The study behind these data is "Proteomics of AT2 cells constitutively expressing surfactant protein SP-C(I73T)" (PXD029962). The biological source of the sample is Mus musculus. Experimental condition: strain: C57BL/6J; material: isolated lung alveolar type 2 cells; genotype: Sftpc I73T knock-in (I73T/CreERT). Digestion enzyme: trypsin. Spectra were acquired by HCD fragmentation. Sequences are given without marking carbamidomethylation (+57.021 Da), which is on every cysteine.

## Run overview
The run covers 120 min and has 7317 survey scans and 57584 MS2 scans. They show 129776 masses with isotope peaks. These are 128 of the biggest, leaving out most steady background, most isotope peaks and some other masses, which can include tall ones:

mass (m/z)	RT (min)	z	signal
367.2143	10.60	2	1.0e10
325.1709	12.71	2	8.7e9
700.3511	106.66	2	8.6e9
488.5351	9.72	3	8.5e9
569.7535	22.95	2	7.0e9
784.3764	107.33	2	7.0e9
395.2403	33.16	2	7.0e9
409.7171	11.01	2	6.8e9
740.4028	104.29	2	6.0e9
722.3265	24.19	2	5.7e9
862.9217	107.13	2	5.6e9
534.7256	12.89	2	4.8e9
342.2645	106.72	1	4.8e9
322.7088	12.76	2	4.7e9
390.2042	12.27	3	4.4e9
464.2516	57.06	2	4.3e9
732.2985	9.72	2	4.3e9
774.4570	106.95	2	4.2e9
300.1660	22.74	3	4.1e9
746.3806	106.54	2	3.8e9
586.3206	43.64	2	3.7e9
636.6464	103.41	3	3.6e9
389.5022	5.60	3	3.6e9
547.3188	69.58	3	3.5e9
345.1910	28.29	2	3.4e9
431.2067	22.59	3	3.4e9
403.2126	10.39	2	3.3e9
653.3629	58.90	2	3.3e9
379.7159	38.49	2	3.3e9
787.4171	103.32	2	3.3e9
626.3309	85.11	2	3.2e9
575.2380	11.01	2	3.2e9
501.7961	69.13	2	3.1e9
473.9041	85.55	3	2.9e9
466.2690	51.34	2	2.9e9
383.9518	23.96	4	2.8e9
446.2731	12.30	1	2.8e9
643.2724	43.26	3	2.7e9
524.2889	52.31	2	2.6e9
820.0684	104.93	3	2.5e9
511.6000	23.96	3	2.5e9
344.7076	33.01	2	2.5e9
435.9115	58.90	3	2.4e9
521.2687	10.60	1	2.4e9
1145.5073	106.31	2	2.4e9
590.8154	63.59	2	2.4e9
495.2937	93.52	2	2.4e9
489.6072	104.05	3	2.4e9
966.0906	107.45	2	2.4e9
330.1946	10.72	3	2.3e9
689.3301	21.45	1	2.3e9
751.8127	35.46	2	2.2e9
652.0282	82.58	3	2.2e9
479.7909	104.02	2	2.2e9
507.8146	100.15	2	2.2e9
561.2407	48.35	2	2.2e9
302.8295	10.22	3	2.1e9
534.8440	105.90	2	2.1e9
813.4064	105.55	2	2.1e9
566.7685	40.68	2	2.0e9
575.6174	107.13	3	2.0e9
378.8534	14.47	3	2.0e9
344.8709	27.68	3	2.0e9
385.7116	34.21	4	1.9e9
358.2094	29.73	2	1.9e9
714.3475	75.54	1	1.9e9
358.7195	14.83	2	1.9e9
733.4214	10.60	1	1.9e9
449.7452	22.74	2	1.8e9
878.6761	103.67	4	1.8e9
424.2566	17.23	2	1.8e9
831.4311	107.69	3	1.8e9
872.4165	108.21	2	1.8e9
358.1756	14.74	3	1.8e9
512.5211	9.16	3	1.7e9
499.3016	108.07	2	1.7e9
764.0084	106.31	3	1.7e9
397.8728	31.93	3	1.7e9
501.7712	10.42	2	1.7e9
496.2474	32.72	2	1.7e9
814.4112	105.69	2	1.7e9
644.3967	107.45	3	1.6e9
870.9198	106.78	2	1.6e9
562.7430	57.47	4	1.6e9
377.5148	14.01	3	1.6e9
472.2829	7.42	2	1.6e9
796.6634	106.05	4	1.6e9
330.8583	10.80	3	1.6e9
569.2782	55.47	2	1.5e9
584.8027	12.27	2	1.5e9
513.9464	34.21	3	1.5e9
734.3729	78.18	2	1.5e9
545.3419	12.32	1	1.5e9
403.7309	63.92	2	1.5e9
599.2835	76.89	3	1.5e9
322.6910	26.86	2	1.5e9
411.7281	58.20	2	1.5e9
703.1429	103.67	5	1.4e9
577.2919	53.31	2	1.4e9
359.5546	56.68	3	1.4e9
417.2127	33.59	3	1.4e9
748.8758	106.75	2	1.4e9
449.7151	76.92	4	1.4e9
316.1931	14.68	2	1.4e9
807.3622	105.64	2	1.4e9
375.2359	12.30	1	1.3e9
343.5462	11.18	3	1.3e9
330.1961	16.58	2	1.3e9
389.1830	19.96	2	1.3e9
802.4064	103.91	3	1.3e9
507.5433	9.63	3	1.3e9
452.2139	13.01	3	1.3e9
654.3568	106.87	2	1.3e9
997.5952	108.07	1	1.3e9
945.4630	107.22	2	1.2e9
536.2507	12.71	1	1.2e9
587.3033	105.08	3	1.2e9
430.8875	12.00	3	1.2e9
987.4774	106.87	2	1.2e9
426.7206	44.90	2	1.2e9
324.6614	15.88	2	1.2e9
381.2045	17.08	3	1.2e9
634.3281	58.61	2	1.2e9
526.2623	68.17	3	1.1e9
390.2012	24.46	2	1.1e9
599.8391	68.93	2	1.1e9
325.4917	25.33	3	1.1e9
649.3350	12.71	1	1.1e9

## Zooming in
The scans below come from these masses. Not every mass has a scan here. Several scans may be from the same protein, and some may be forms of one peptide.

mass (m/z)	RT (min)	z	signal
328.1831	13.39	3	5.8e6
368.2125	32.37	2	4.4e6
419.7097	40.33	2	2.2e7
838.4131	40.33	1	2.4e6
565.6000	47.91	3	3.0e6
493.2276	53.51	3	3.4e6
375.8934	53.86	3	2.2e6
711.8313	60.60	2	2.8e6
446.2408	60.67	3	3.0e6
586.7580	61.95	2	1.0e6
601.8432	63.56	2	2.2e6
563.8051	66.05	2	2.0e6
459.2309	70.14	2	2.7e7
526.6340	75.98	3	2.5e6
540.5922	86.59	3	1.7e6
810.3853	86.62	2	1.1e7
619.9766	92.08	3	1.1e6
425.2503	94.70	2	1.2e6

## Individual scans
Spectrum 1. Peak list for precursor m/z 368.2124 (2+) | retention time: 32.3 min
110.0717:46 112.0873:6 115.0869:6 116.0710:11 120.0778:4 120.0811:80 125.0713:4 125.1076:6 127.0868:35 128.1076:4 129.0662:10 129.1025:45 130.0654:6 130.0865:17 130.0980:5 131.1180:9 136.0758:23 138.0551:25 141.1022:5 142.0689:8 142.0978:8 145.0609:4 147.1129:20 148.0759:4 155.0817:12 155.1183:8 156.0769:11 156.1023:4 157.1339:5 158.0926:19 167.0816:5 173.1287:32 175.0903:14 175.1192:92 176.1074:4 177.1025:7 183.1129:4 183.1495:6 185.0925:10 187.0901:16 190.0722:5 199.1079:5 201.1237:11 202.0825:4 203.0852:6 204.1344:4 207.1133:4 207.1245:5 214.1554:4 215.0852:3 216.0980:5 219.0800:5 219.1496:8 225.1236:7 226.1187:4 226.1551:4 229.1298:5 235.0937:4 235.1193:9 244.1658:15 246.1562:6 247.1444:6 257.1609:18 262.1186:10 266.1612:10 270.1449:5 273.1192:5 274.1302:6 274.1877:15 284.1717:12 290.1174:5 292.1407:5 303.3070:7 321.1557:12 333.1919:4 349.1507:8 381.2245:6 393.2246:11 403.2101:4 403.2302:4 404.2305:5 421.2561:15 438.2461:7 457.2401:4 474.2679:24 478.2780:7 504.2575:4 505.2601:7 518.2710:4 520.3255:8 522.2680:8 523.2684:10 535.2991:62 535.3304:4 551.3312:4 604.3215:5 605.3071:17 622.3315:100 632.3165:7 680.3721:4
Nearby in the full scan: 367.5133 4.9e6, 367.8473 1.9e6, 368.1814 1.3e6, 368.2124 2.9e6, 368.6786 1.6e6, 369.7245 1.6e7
Peak labels:
175.1192: y1 +R
274.1877: y2 +V
421.2561: y3 +F
478.2780: y4 +G
535.2991: y5 +G
622.3315: y6 +S
201.1237: b2 +LS
158.0926: y1-NH3
257.1609: y2-NH3
404.2305: y3-NH3
518.2710: y5-NH3
604.3215: y6-H2O
605.3071: y6-NH3
183.1129: b2-H2O
173.1287: a2
202.0825: int SGG
262.1186: int GGF
349.1507: int SGGF
112.0873: R-NH3 immonium
120.0811: F immonium
Proposed sequence: LSGGFVR - 0.99
From: Oxygen-regulated protein 1 (Rp1, A0A140LHJ6)
Further peaks fit a co-eluting peptide: AM(+15.99)AMELGPHK (3+), giving y1 147.1129, b2 219.0800, y2 284.1717, b3 290.1174, y3 381.2245, y4 438.2461, y5 551.3312, y6 680.3721

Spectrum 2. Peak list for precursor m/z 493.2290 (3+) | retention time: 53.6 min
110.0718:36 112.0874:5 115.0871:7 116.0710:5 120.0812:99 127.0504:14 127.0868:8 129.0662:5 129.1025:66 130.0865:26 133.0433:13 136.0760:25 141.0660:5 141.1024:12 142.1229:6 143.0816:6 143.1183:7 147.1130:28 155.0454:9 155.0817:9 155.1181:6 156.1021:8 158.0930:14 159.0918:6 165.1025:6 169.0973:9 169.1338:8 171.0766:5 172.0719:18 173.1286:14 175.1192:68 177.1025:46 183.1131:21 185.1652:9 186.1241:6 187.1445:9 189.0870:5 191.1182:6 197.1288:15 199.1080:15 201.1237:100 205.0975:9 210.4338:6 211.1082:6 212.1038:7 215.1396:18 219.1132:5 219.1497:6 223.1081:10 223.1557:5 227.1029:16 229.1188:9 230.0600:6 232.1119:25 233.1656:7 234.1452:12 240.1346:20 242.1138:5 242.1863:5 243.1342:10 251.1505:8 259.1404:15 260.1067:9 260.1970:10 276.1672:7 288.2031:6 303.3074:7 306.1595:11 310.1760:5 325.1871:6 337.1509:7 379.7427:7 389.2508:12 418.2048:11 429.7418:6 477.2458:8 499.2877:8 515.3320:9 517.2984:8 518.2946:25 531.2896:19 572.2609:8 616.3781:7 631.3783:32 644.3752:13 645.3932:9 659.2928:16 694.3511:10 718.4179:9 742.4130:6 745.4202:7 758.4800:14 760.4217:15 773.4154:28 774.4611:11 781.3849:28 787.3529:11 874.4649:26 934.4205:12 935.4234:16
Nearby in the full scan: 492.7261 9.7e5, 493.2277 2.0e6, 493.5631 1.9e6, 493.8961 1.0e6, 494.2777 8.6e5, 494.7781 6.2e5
Peak labels:
175.1192: y1 +R
306.1595: y2 +M
572.2609: y4 +HE
659.2928: y5 +S
787.3529: y6 +Q
934.4205: y7 +F
172.0719: b2 +GN
158.0930: y1-NH3
155.0454: b2-NH3
110.0718: H immonium
112.0874: R-NH3 immonium
120.0812: F immonium
133.0433: C(cam) immonium
Proposed sequence: GNICVFQSHEMR - 0.99
From: Oxygen-regulated protein 1 (Rp1, A0A140LHJ6)
Further peaks fit a co-eluting peptide: AGPELELTR (2+), giving b2 129.0662, y2 276.1672, y3 389.2508, y4 518.2946, y5 631.3783, y6 760.4217

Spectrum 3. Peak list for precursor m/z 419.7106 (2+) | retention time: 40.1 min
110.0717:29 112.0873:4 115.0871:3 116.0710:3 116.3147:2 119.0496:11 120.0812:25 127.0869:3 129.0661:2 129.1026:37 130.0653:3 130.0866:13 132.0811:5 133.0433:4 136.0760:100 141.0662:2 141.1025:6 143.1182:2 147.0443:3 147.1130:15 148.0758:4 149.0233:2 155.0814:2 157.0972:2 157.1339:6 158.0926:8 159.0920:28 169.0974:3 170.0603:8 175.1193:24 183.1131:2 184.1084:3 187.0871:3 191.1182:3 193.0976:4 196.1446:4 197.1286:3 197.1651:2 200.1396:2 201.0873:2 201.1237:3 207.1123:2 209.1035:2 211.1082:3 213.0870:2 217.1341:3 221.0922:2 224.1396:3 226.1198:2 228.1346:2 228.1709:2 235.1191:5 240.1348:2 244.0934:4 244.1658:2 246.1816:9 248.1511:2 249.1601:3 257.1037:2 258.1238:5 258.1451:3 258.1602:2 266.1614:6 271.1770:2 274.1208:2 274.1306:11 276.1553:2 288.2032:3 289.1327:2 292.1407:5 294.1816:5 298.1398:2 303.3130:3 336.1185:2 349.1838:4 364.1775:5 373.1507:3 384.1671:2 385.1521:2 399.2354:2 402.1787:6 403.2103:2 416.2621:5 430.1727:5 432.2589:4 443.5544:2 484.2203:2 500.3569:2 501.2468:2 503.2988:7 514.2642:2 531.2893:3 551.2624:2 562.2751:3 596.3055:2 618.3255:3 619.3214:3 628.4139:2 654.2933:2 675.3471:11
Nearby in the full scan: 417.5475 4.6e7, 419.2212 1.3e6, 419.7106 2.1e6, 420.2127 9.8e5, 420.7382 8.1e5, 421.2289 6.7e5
Peak labels:
147.1130: y1 +K
246.1816: y2 +V
432.2589: y3 +W
503.2988: y4 +A
618.3255: y5 +D
675.3471: y6 +G
221.0922: b2 +YG
336.1185: b3 +D
129.1026: y1-H2O
130.0866: y1-NH3
228.1709: y2-H2O
193.0976: a2
244.0934: int GDA
373.1507: int DAW
430.1727: int GDAW
136.0760: Y immonium
159.0920: W immonium
Proposed sequence: YGDAWVK - 0.99
From: Acetyl-coenzyme A synthetase 2-like, mitochondrial (Acss1, Q99NB1)

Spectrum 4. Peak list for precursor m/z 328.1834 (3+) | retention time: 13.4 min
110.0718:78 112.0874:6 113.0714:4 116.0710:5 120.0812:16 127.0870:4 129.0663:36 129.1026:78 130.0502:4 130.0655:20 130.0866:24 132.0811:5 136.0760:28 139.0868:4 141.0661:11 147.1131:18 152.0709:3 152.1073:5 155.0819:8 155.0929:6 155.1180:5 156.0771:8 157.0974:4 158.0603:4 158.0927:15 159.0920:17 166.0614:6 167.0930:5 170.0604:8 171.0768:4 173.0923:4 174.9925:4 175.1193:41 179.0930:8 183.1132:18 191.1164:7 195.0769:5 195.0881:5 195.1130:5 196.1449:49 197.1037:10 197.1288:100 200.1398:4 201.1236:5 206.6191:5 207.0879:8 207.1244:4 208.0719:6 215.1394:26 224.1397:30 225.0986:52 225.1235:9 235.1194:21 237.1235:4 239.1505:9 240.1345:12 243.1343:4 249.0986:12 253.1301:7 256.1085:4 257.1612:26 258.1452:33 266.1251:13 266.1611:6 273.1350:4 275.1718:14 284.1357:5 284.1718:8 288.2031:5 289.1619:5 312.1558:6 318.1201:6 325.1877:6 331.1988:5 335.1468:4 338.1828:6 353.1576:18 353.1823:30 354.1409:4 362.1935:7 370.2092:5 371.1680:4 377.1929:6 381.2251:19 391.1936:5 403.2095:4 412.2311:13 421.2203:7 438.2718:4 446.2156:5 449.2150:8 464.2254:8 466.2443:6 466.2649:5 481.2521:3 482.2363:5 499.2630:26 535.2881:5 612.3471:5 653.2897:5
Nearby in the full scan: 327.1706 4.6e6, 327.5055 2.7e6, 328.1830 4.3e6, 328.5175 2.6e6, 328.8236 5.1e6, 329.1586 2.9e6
Peak labels:
147.1131: y1 +K
275.1718: y2 +Q
412.2311: y3 +H
206.6191: y3++
499.2630: y4 +S
612.3471: y5 +I
129.1026: y1-H2O
130.0866: y1-NH3
257.1612: y2-H2O
258.1452: y2-NH3
481.2521: y4-H2O
482.2363: y4-NH3
362.1935: y6-H2O++
224.1397: b2-H2O
225.1235: b2-NH3
353.1823: b3-H2O
466.2649: b4-H2O
335.1468: int SHQ-H2O
338.1828: int ISH
353.1576: int SHQ
466.2443: int ISHQ
110.0718: H immonium
Proposed sequence: QLEISHQK - 0.99
From: Alpha-2-macroglobulin receptor-associated protein (Lrpap1, P55302)

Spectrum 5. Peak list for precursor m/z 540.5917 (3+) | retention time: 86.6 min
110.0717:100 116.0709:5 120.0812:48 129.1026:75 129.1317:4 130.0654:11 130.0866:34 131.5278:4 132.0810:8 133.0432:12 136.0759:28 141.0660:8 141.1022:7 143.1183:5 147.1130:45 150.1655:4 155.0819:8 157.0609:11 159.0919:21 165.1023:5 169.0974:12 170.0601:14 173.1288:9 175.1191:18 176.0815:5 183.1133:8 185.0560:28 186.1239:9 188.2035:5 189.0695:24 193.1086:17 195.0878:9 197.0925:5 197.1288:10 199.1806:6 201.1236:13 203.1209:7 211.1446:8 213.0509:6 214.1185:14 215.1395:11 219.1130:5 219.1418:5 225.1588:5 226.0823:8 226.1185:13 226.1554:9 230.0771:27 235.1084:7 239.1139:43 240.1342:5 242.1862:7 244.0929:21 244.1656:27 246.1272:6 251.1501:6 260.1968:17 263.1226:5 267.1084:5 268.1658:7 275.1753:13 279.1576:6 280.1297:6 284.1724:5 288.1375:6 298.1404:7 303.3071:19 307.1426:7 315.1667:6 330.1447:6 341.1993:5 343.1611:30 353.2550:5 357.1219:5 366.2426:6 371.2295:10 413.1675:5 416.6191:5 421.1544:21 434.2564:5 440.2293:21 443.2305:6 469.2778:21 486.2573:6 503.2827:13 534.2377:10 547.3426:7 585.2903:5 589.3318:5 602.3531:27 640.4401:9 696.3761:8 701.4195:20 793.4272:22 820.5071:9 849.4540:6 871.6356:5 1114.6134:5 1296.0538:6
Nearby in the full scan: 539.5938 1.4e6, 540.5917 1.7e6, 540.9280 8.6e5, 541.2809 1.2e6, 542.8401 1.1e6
Peak labels:
147.1130: y1 +K
260.1968: y2 +L
503.2827: y4 +NE
602.3531: y5 +V
701.4195: y6 +V
230.0771: b2 +DN
343.1611: b3 +I
129.1026: y1-H2O
130.0866: y1-NH3
242.1862: y2-H2O
371.2295: y3-H2O
486.2573: y4-NH3
213.0509: b2-NH3
413.1675: b4-NH3
315.1667: a3
Proposed sequence: DNISDENMVVNELK - 0.99
From: Acetyl-coenzyme A synthetase 2-like, mitochondrial (Acss1, Q99NB1)

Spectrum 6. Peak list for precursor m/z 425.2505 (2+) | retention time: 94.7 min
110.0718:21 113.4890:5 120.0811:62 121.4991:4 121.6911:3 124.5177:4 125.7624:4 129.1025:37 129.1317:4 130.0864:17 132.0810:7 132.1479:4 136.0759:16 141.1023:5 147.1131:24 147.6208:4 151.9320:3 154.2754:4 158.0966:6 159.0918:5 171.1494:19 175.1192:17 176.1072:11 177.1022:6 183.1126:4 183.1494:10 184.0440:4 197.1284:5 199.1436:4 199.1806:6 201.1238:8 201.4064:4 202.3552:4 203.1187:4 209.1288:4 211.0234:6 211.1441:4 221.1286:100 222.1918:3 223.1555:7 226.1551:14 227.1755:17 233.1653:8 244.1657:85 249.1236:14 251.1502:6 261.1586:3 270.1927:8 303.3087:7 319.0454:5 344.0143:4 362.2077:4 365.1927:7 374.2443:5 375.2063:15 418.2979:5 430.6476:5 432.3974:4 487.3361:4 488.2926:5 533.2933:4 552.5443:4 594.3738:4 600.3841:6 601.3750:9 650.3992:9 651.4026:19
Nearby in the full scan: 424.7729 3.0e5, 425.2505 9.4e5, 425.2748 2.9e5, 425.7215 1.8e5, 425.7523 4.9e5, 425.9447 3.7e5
Peak labels:
147.1131: y1 +K
244.1657: y2 +P
375.2063: y3 +M
488.2926: y4 +L
601.3750: y5 +L
249.1236: b2 +TF
362.2077: b3 +L
129.1025: y1-H2O
130.0864: y1-NH3
226.1551: y2-H2O
221.1286: a2
199.1806: int LL-CO
227.1755: int LL
233.1653: int FL-CO
261.1586: int FL
374.2443: int FLL
120.0811: F immonium
Proposed sequence: TFLLMPK - 0.98
From: Equilibrative nucleobase transporter 1 (Slc43a3, A2AVZ9)

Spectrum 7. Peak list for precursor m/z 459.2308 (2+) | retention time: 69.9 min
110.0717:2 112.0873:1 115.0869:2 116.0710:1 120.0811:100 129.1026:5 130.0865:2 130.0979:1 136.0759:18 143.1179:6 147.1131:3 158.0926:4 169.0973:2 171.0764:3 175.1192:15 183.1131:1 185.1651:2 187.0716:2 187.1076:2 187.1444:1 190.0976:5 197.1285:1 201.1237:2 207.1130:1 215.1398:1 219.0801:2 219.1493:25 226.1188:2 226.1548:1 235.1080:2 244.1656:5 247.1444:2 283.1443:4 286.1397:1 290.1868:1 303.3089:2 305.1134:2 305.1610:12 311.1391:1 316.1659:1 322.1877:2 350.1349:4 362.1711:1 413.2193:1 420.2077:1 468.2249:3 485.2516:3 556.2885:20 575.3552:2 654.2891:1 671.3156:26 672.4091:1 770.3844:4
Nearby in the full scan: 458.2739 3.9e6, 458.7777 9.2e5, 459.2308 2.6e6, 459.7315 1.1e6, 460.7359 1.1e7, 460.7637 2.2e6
Peak labels:
175.1192: y1 +R
322.1877: y2 +F
485.2516: y3 +Y
556.2885: y4 +A
671.3156: y5 +D
770.3844: y6 +V
247.1444: b2 +FV
362.1711: b3 +D
158.0926: y1-NH3
305.1610: y2-NH3
468.2249: y3-NH3
654.2891: y5-NH3
219.1493: a2
187.0716: int DA
207.1130: int AY-CO
235.1080: int AY
283.1443: int YF-CO
286.1397: int VDA
311.1391: int YF
350.1349: int DAY
112.0873: R-NH3 immonium
120.0811: F immonium
136.0759: Y immonium
Proposed sequence: FVDAYFR - 0.99
From: Acetyl-coenzyme A synthetase 2-like, mitochondrial (Acss1, Q99NB1)

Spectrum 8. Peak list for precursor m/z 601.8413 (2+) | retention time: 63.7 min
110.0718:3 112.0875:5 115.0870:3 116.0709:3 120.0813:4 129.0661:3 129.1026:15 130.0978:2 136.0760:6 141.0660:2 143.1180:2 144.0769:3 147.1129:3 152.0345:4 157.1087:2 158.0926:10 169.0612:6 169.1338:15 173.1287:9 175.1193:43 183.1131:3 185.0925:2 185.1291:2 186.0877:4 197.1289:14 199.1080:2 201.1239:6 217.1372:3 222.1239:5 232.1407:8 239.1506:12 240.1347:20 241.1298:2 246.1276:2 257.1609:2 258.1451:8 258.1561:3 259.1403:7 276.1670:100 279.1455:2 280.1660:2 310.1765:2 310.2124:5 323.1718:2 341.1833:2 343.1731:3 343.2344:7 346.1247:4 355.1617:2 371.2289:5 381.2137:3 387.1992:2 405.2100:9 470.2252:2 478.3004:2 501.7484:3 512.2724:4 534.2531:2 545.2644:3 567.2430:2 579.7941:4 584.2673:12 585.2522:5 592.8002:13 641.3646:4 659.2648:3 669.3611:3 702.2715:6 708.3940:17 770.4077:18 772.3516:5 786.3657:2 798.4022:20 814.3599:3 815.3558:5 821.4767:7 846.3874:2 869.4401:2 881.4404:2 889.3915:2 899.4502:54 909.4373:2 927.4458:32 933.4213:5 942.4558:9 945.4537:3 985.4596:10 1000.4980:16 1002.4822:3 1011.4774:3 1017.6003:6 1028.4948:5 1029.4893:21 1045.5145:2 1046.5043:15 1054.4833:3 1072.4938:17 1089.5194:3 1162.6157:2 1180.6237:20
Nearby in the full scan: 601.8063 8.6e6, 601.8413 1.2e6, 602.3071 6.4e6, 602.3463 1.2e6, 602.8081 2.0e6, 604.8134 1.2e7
Peak labels:
147.1129: y1 +K
310.1765: y2 +Y
512.2724: y4 +TT
708.3940: y6 +PV
821.4767: y7 +L
1017.6003: y9 +PV
186.0877: b2 +GQ
129.1026: y1-H2O
169.0612: b2-NH3
158.0926: a2
136.0760: Y immonium
Proposed sequence: GQPVLPVTTYK - 0.90
From: Oxygen-regulated protein 1 (Rp1, A0A140LHJ6)

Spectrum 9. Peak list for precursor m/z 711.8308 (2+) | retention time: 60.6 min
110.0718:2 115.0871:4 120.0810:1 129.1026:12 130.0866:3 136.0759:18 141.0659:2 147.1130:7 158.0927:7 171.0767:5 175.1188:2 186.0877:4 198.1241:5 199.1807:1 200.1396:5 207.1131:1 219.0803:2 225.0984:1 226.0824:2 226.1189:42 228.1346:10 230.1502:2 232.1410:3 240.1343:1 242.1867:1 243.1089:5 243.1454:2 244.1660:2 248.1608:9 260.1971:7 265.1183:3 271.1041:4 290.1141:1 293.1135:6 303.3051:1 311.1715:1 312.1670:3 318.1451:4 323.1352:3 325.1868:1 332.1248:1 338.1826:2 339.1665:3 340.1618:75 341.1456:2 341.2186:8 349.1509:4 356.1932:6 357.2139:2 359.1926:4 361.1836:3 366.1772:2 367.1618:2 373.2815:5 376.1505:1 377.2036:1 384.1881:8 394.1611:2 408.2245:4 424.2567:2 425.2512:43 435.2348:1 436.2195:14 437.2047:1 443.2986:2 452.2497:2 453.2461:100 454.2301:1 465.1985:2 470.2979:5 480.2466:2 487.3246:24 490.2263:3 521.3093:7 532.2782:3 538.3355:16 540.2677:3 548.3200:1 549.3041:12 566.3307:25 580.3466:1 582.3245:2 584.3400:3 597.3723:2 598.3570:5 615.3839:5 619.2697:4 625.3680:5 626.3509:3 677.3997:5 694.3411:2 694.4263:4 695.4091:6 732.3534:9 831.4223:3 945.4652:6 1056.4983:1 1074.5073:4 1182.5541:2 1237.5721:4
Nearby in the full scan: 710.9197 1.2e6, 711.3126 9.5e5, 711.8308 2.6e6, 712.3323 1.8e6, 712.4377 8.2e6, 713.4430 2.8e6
Peak labels:
175.1188: y1 +R
232.1410: y2 +G
361.1836: y3 +E
490.2263: y4 +E
619.2697: y5 +E
732.3534: y6 +L
831.4223: y7 +V
945.4652: y8 +N
1074.5073: y9 +E
1237.5721: y10 +Y
186.0877: b2 +NA
349.1509: b3 +Y
1056.4983: y9-H2O
332.1248: b3-NH3
158.0927: a2
136.0759: Y immonium
Proposed sequence: NAYENVLEEEGR - 0.90
From: PDZK1-interacting protein 1 (Pdzk1ip1, Q9CQH0)

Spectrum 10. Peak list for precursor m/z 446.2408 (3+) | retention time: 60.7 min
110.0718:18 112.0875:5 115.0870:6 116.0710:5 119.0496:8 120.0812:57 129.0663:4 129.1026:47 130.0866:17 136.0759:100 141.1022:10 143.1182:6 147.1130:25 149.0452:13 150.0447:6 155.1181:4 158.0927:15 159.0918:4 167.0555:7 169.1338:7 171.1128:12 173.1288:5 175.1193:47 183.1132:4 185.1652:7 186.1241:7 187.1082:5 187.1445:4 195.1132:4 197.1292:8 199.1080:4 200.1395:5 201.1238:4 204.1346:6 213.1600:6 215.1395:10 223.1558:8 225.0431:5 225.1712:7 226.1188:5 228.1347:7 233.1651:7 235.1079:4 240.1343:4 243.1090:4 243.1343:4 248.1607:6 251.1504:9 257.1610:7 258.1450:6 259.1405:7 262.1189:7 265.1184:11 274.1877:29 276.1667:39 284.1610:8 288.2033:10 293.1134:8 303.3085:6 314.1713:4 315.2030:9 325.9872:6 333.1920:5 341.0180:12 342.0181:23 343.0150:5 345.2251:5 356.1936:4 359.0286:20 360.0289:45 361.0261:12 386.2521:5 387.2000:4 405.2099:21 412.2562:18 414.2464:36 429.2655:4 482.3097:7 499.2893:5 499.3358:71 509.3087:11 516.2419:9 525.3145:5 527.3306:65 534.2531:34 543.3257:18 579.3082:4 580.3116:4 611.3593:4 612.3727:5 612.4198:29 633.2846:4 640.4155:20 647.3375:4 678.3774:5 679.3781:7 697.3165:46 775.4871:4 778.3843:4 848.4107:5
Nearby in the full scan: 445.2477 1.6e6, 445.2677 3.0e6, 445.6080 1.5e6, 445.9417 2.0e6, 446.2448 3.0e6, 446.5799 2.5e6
Peak labels:
175.1193: y1 +R
274.1877: y2 +V
345.2251: y3 +A
543.3257: y5 +PT
228.1347: b2 +IN
356.1936: b3 +Q
158.0927: y1-NH3
257.1610: y2-NH3
525.3145: y5-H2O
200.1395: a2
226.1188: int GAP
112.0875: R-NH3 immonium
120.0812: F immonium
136.0759: Y immonium
Proposed sequence: INQFYGAPTAVR - 0.99
From: Acetyl-coenzyme A synthetase 2-like, mitochondrial (Acss1, Q99NB1)
Further peaks fit a co-eluting peptide: GKLEAIITPPPAK (3+), giving y1 147.1130, b2 186.1241, y3 315.2030, y4 412.2562, b5 499.2893, y5 509.3087, b6 612.3727

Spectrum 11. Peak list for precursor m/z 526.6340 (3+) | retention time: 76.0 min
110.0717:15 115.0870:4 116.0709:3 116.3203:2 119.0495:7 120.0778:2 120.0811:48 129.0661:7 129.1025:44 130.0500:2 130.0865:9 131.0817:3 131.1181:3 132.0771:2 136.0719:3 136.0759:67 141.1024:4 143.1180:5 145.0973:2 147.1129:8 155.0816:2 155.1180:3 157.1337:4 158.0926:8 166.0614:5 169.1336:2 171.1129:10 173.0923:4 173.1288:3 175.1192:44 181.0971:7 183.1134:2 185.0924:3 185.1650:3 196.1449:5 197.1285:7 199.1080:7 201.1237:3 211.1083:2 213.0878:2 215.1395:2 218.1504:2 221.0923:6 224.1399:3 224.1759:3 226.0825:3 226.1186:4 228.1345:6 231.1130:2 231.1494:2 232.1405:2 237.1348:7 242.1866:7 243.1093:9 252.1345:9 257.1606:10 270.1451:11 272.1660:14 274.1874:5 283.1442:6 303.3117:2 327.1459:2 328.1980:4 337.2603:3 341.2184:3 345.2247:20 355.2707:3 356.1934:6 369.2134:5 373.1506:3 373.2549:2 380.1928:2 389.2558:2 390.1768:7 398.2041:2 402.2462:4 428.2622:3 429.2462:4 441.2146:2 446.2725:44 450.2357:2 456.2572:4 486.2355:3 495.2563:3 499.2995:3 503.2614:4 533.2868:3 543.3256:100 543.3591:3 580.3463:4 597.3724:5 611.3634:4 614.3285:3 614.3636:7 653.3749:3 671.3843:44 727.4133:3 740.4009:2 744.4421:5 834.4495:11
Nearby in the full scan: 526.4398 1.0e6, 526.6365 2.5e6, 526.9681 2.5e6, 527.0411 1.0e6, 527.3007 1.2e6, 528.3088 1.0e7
Against scan 10, this peptide measures about 241.18 Da heavier. Shared peaks include scan 10's y1, y2, y3 and y5. Moved by the same mass: scan 10's b3 to 597.3724 (b5 here).
Peak labels:
175.1192: y1 +R
274.1874: y2 +V
345.2247: y3 +A
446.2725: y4 +T
543.3256: y5 +P
272.1660: y5++
614.3636: y6 +A
671.3843: y7 +G
834.4495: y8 +Y
242.1866: b2 +LK
355.2707: b3 +I
597.3724: b5 +NQ
744.4421: b6 +F
158.0926: y1-NH3
257.1606: y2-NH3
328.1980: y3-NH3
428.2622: y4-H2O
429.2462: y4-NH3
653.3749: y7-H2O
224.1759: b2-H2O
337.2603: b3-H2O
169.1336: b3-H2O++
580.3463: b5-NH3
727.4133: b6-NH3
129.0661: int GA
143.1180: int AV-CO
145.0973: int TA-CO
155.0816: int TA-H2O
171.1129: int AV
173.0923: int TA
181.0971: int PT-H2O
199.1080: int PT
221.0923: int YG
226.1186: int GAP
228.1345: int IN
243.1093: int NQ
252.1345: int APT-H2O
270.1451: int APT
356.1934: int INQ
369.2134: int PTAV
390.1768: int NQF
503.2614: int INQF
120.0811: F immonium
136.0759: Y immonium
Proposed sequence: LKINQFYGAPTAVR - 0.98
From: Acetyl-coenzyme A synthetase 2-like, mitochondrial (Acss1, Q99NB1)

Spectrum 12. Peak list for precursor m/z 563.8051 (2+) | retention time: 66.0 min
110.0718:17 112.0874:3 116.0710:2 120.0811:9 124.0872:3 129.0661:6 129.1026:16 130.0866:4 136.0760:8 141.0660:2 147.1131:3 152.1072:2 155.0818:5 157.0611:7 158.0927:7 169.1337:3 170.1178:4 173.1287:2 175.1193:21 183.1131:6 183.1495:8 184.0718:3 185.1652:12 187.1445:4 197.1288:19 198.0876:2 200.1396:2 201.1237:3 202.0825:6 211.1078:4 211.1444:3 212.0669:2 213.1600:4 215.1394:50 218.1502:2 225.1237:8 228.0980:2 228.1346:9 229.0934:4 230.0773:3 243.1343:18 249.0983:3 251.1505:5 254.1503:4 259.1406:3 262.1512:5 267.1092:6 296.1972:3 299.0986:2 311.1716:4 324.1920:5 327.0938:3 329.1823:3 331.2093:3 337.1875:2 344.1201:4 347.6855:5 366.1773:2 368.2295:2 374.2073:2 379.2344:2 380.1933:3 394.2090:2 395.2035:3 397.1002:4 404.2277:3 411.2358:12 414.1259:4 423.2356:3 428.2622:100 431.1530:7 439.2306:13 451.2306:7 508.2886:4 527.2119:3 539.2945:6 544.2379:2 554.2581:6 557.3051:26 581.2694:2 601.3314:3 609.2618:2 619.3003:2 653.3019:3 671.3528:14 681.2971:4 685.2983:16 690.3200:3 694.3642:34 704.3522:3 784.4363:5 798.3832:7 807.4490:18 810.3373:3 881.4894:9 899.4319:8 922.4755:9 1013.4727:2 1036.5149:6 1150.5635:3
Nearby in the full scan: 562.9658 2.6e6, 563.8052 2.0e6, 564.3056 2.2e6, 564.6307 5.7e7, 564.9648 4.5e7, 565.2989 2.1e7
Peak labels:
175.1193: y1 +R
395.2035: y3 +YG
508.2886: y4 +L
671.3528: y5 +Y
784.4363: y6 +I
881.4894: y7 +P
158.0927: y1-NH3
157.0611: b2-H2O
228.0980: b3-H2O
112.0874: R-NH3 immonium
136.0760: Y immonium
Proposed sequence: SSAPIYLYGR - 0.90
From: Oxygen-regulated protein 1 (Rp1, A0A140LHJ6)
Further peaks fit a co-eluting peptide: LNTIMDYTR (2+), giving b2 228.1346, b3 329.1823, y3 439.2306, y4 554.2581, y5 685.2983, y6 798.3832, y7 899.4319, y8 1013.4727

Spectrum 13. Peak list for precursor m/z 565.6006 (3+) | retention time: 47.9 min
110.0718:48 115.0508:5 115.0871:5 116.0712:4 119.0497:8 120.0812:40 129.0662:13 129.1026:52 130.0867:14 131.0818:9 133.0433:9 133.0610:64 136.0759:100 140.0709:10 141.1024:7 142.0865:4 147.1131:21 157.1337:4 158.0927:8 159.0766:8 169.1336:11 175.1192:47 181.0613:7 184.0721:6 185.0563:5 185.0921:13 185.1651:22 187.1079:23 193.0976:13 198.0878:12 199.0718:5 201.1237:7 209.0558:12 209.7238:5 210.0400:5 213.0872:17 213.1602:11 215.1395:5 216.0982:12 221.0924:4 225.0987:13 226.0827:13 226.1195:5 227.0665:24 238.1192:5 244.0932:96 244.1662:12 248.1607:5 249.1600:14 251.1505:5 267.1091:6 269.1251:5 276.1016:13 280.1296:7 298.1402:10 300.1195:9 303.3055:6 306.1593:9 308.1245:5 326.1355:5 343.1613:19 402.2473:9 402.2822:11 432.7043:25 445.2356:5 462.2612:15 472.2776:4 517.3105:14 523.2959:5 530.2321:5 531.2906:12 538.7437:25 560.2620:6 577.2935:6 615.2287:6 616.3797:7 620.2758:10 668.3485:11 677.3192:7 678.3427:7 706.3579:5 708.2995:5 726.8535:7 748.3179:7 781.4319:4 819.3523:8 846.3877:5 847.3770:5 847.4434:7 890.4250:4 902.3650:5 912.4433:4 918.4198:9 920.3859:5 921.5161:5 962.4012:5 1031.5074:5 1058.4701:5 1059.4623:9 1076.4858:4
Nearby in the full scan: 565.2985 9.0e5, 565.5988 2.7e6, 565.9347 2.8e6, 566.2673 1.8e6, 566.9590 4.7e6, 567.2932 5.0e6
Peak labels:
175.1192: y1 +R
462.2612: y3 +MR
577.2935: y4 +D
432.7043: y7++ +SAE
1076.4858: y9 +PD
538.7437: y9++
620.2758: y10++ +Y
244.0932: b2 +DQ
343.1613: b3 +V
918.4198: b8
158.0927: y1-NH3
445.2356: y3-NH3
560.2620: y4-NH3
846.3877: y7-H2O
847.3770: y7-NH3
962.4012: y8-NH3
1058.4701: y9-H2O
1059.4623: y9-NH3
530.2321: y9-NH3++
226.0827: b2-H2O
227.0665: b2-NH3
326.1355: b3-NH3
216.0982: a2
890.4250: a8
300.1195: int PDS
615.2287: int PDSAED
136.0759: Y immonium
Proposed sequence: DQVIYPDSAEDMRR - 0.99
From: ATP-binding cassette sub-family D member 1 (Abcd1, P48410)

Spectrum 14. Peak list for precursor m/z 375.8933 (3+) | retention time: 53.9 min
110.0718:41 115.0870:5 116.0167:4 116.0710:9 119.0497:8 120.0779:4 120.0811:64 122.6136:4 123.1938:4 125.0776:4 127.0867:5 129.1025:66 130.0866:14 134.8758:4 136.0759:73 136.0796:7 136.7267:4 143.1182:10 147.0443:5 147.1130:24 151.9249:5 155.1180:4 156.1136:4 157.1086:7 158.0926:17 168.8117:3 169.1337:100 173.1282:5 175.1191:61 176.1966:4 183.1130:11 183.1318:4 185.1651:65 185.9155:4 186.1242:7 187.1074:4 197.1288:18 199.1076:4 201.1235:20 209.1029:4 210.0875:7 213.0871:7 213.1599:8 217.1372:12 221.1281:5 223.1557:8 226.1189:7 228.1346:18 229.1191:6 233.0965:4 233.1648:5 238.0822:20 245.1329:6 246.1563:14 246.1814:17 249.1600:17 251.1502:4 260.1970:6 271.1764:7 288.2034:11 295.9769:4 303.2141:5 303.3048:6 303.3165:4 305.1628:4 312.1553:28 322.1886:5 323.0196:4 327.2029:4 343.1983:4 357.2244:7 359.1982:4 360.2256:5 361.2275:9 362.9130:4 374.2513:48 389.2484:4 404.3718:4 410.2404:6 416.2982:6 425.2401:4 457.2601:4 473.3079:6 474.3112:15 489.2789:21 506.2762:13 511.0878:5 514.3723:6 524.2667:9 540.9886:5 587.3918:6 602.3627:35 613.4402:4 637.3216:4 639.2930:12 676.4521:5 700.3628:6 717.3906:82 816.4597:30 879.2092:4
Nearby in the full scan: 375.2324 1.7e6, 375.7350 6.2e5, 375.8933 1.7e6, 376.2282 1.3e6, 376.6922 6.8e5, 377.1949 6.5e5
Peak labels:
175.1191: y1 +R
246.1563: y2 +A
374.2513: y3 +K
489.2789: y4 +D
602.3627: y5 +L
717.3906: y6 +D
359.1982: y6++
816.4597: y7 +V
457.2601: y8++ +P
213.1599: b2 +VL
157.1086: y1-H2O
158.0926: y1-NH3
357.2244: y3-NH3
700.3628: y6-NH3
185.1651: a2
312.1553: int PVD
425.2401: int LPVD
Proposed sequence: VLPVDLDKAR - 0.99
From: Oxygen-regulated protein 1 (Rp1, A0A140LHJ6)

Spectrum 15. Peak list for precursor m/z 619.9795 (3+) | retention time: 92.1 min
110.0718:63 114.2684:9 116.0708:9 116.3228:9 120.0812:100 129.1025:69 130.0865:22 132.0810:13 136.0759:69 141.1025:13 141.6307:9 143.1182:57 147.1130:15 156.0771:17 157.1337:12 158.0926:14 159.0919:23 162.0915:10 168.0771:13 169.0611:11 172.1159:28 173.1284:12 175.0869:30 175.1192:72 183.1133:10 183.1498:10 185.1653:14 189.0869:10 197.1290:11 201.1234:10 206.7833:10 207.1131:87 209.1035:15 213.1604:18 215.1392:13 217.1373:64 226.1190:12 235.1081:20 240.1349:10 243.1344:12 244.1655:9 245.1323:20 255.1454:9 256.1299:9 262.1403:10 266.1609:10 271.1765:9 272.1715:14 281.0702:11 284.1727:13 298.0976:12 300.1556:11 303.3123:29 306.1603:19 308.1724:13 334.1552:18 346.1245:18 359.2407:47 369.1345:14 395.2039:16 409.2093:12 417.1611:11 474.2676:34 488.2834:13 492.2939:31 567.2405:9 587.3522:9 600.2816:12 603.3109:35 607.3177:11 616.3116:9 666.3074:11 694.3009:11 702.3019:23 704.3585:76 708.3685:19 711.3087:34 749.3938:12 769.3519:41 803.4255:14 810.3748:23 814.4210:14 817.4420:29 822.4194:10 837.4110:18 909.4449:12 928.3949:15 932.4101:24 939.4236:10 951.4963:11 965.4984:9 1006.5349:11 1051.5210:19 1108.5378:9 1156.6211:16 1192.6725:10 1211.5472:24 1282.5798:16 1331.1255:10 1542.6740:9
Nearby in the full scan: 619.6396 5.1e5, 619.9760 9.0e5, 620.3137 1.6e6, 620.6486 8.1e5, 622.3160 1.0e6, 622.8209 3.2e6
Peak labels:
175.1192: y1 +R
359.2407: y3 +AI
474.2676: y4 +D
603.3109: y5 +E
704.3585: y6 +T
817.4420: y7 +L
1156.6211: y10 +PEL
235.1081: b2 +SF
702.3019: b6
928.3949: b8 +PE
158.0926: y1-NH3
271.1765: y2-NH3
207.1131: a2
300.1556: int DAI
308.1724: int VAH
346.1245: int TED
369.1345: int AHC
417.1611: int TEDA
110.0718: H immonium
120.0812: F immonium
Proposed sequence: SFVAHCPELLTEDAIR - 0.99
From: HEAT repeat-containing protein 5B (Heatr5b, Q8C547)

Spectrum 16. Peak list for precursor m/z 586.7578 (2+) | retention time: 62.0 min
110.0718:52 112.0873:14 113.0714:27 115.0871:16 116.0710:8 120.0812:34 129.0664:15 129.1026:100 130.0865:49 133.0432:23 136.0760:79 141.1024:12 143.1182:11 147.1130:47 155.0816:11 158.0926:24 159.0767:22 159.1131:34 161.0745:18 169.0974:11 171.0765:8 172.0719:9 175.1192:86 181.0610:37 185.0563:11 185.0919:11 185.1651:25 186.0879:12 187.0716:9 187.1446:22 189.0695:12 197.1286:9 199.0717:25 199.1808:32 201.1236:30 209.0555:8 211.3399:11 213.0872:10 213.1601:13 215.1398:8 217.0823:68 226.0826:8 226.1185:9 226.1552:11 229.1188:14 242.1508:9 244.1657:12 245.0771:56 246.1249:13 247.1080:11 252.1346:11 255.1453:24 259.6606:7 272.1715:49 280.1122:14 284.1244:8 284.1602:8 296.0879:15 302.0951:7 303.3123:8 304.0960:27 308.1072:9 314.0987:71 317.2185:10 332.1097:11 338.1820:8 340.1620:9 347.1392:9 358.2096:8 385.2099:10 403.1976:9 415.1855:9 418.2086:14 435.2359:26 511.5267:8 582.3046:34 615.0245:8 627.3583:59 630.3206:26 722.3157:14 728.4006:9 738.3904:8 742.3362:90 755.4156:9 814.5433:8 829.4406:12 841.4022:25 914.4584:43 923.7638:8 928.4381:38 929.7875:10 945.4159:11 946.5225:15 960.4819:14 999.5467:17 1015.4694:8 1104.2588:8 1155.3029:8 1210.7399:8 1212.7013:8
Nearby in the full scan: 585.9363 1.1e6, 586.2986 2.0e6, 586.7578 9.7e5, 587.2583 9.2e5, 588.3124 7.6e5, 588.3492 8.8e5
Peak labels:
175.1192: y1 +R
272.1715: y2 +P
435.2359: y3 +Y
582.3046: y4 +F
742.3362: y5 +C
841.4022: y6 +V
928.4381: y7 +S
245.0771: b2 +DE
332.1097: b3 +S
158.0926: y1-NH3
255.1453: y2-NH3
418.2086: y3-NH3
314.0987: b3-H2O
217.0823: a2
347.1392: int SVC
112.0873: R-NH3 immonium
120.0812: F immonium
133.0432: C(cam) immonium
136.0760: Y immonium
Proposed sequence: DESVCFYPR - 0.99
From: Oxygen-regulated protein 1 (Rp1, A0A140LHJ6)

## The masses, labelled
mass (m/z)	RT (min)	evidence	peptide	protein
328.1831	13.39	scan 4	QLEISHQK	Lrpap1
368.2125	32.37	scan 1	LSGGFVR	Rp1
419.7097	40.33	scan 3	YGDAWVK	Acss1
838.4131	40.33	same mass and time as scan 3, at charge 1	YGDAWVK	Acss1
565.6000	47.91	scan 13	DQVIYPDSAEDMRR	Abcd1
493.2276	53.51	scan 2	GNICVFQSHEMR	Rp1
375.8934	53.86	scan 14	VLPVDLDKAR	Rp1
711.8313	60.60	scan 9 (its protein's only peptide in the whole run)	NAYENVLEEEGR	Pdzk1ip1 (rests on one peptide)
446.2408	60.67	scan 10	INQFYGAPTAVR	Acss1
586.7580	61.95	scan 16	DESVCFYPR	Rp1
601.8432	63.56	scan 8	GQPVLPVTTYK	Rp1
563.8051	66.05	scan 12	SSAPIYLYGR	Rp1
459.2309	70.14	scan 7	FVDAYFR	Acss1
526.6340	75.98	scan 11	LKINQFYGAPTAVR	Acss1
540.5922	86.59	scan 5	DNISDENMVVNELK	Acss1
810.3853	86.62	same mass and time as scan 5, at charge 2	DNISDENMVVNELK	Acss1
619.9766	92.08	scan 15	SFVAHCPELLTEDAIR	Heatr5b
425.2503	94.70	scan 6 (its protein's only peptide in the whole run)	TFLLMPK	Slc43a3 (rests on one peptide)

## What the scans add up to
- Scans 1, 2, 8, 12, 14 and 16: 6 peptides of Oxygen-regulated protein 1 (Rp1, A0A140LHJ6). These scans cover residues 121-130, 307-316, 398-408, 562-568, 595-606 and 794-802 of its 1371 residues.
- Scans 3, 5, 7, 10 and 11: 5 peptides of Acetyl-coenzyme A synthetase 2-like, mitochondrial (Acss1, Q99NB1). These scans cover residues 372-385, 390-396, 510-516 and 593-606 of its 682 residues.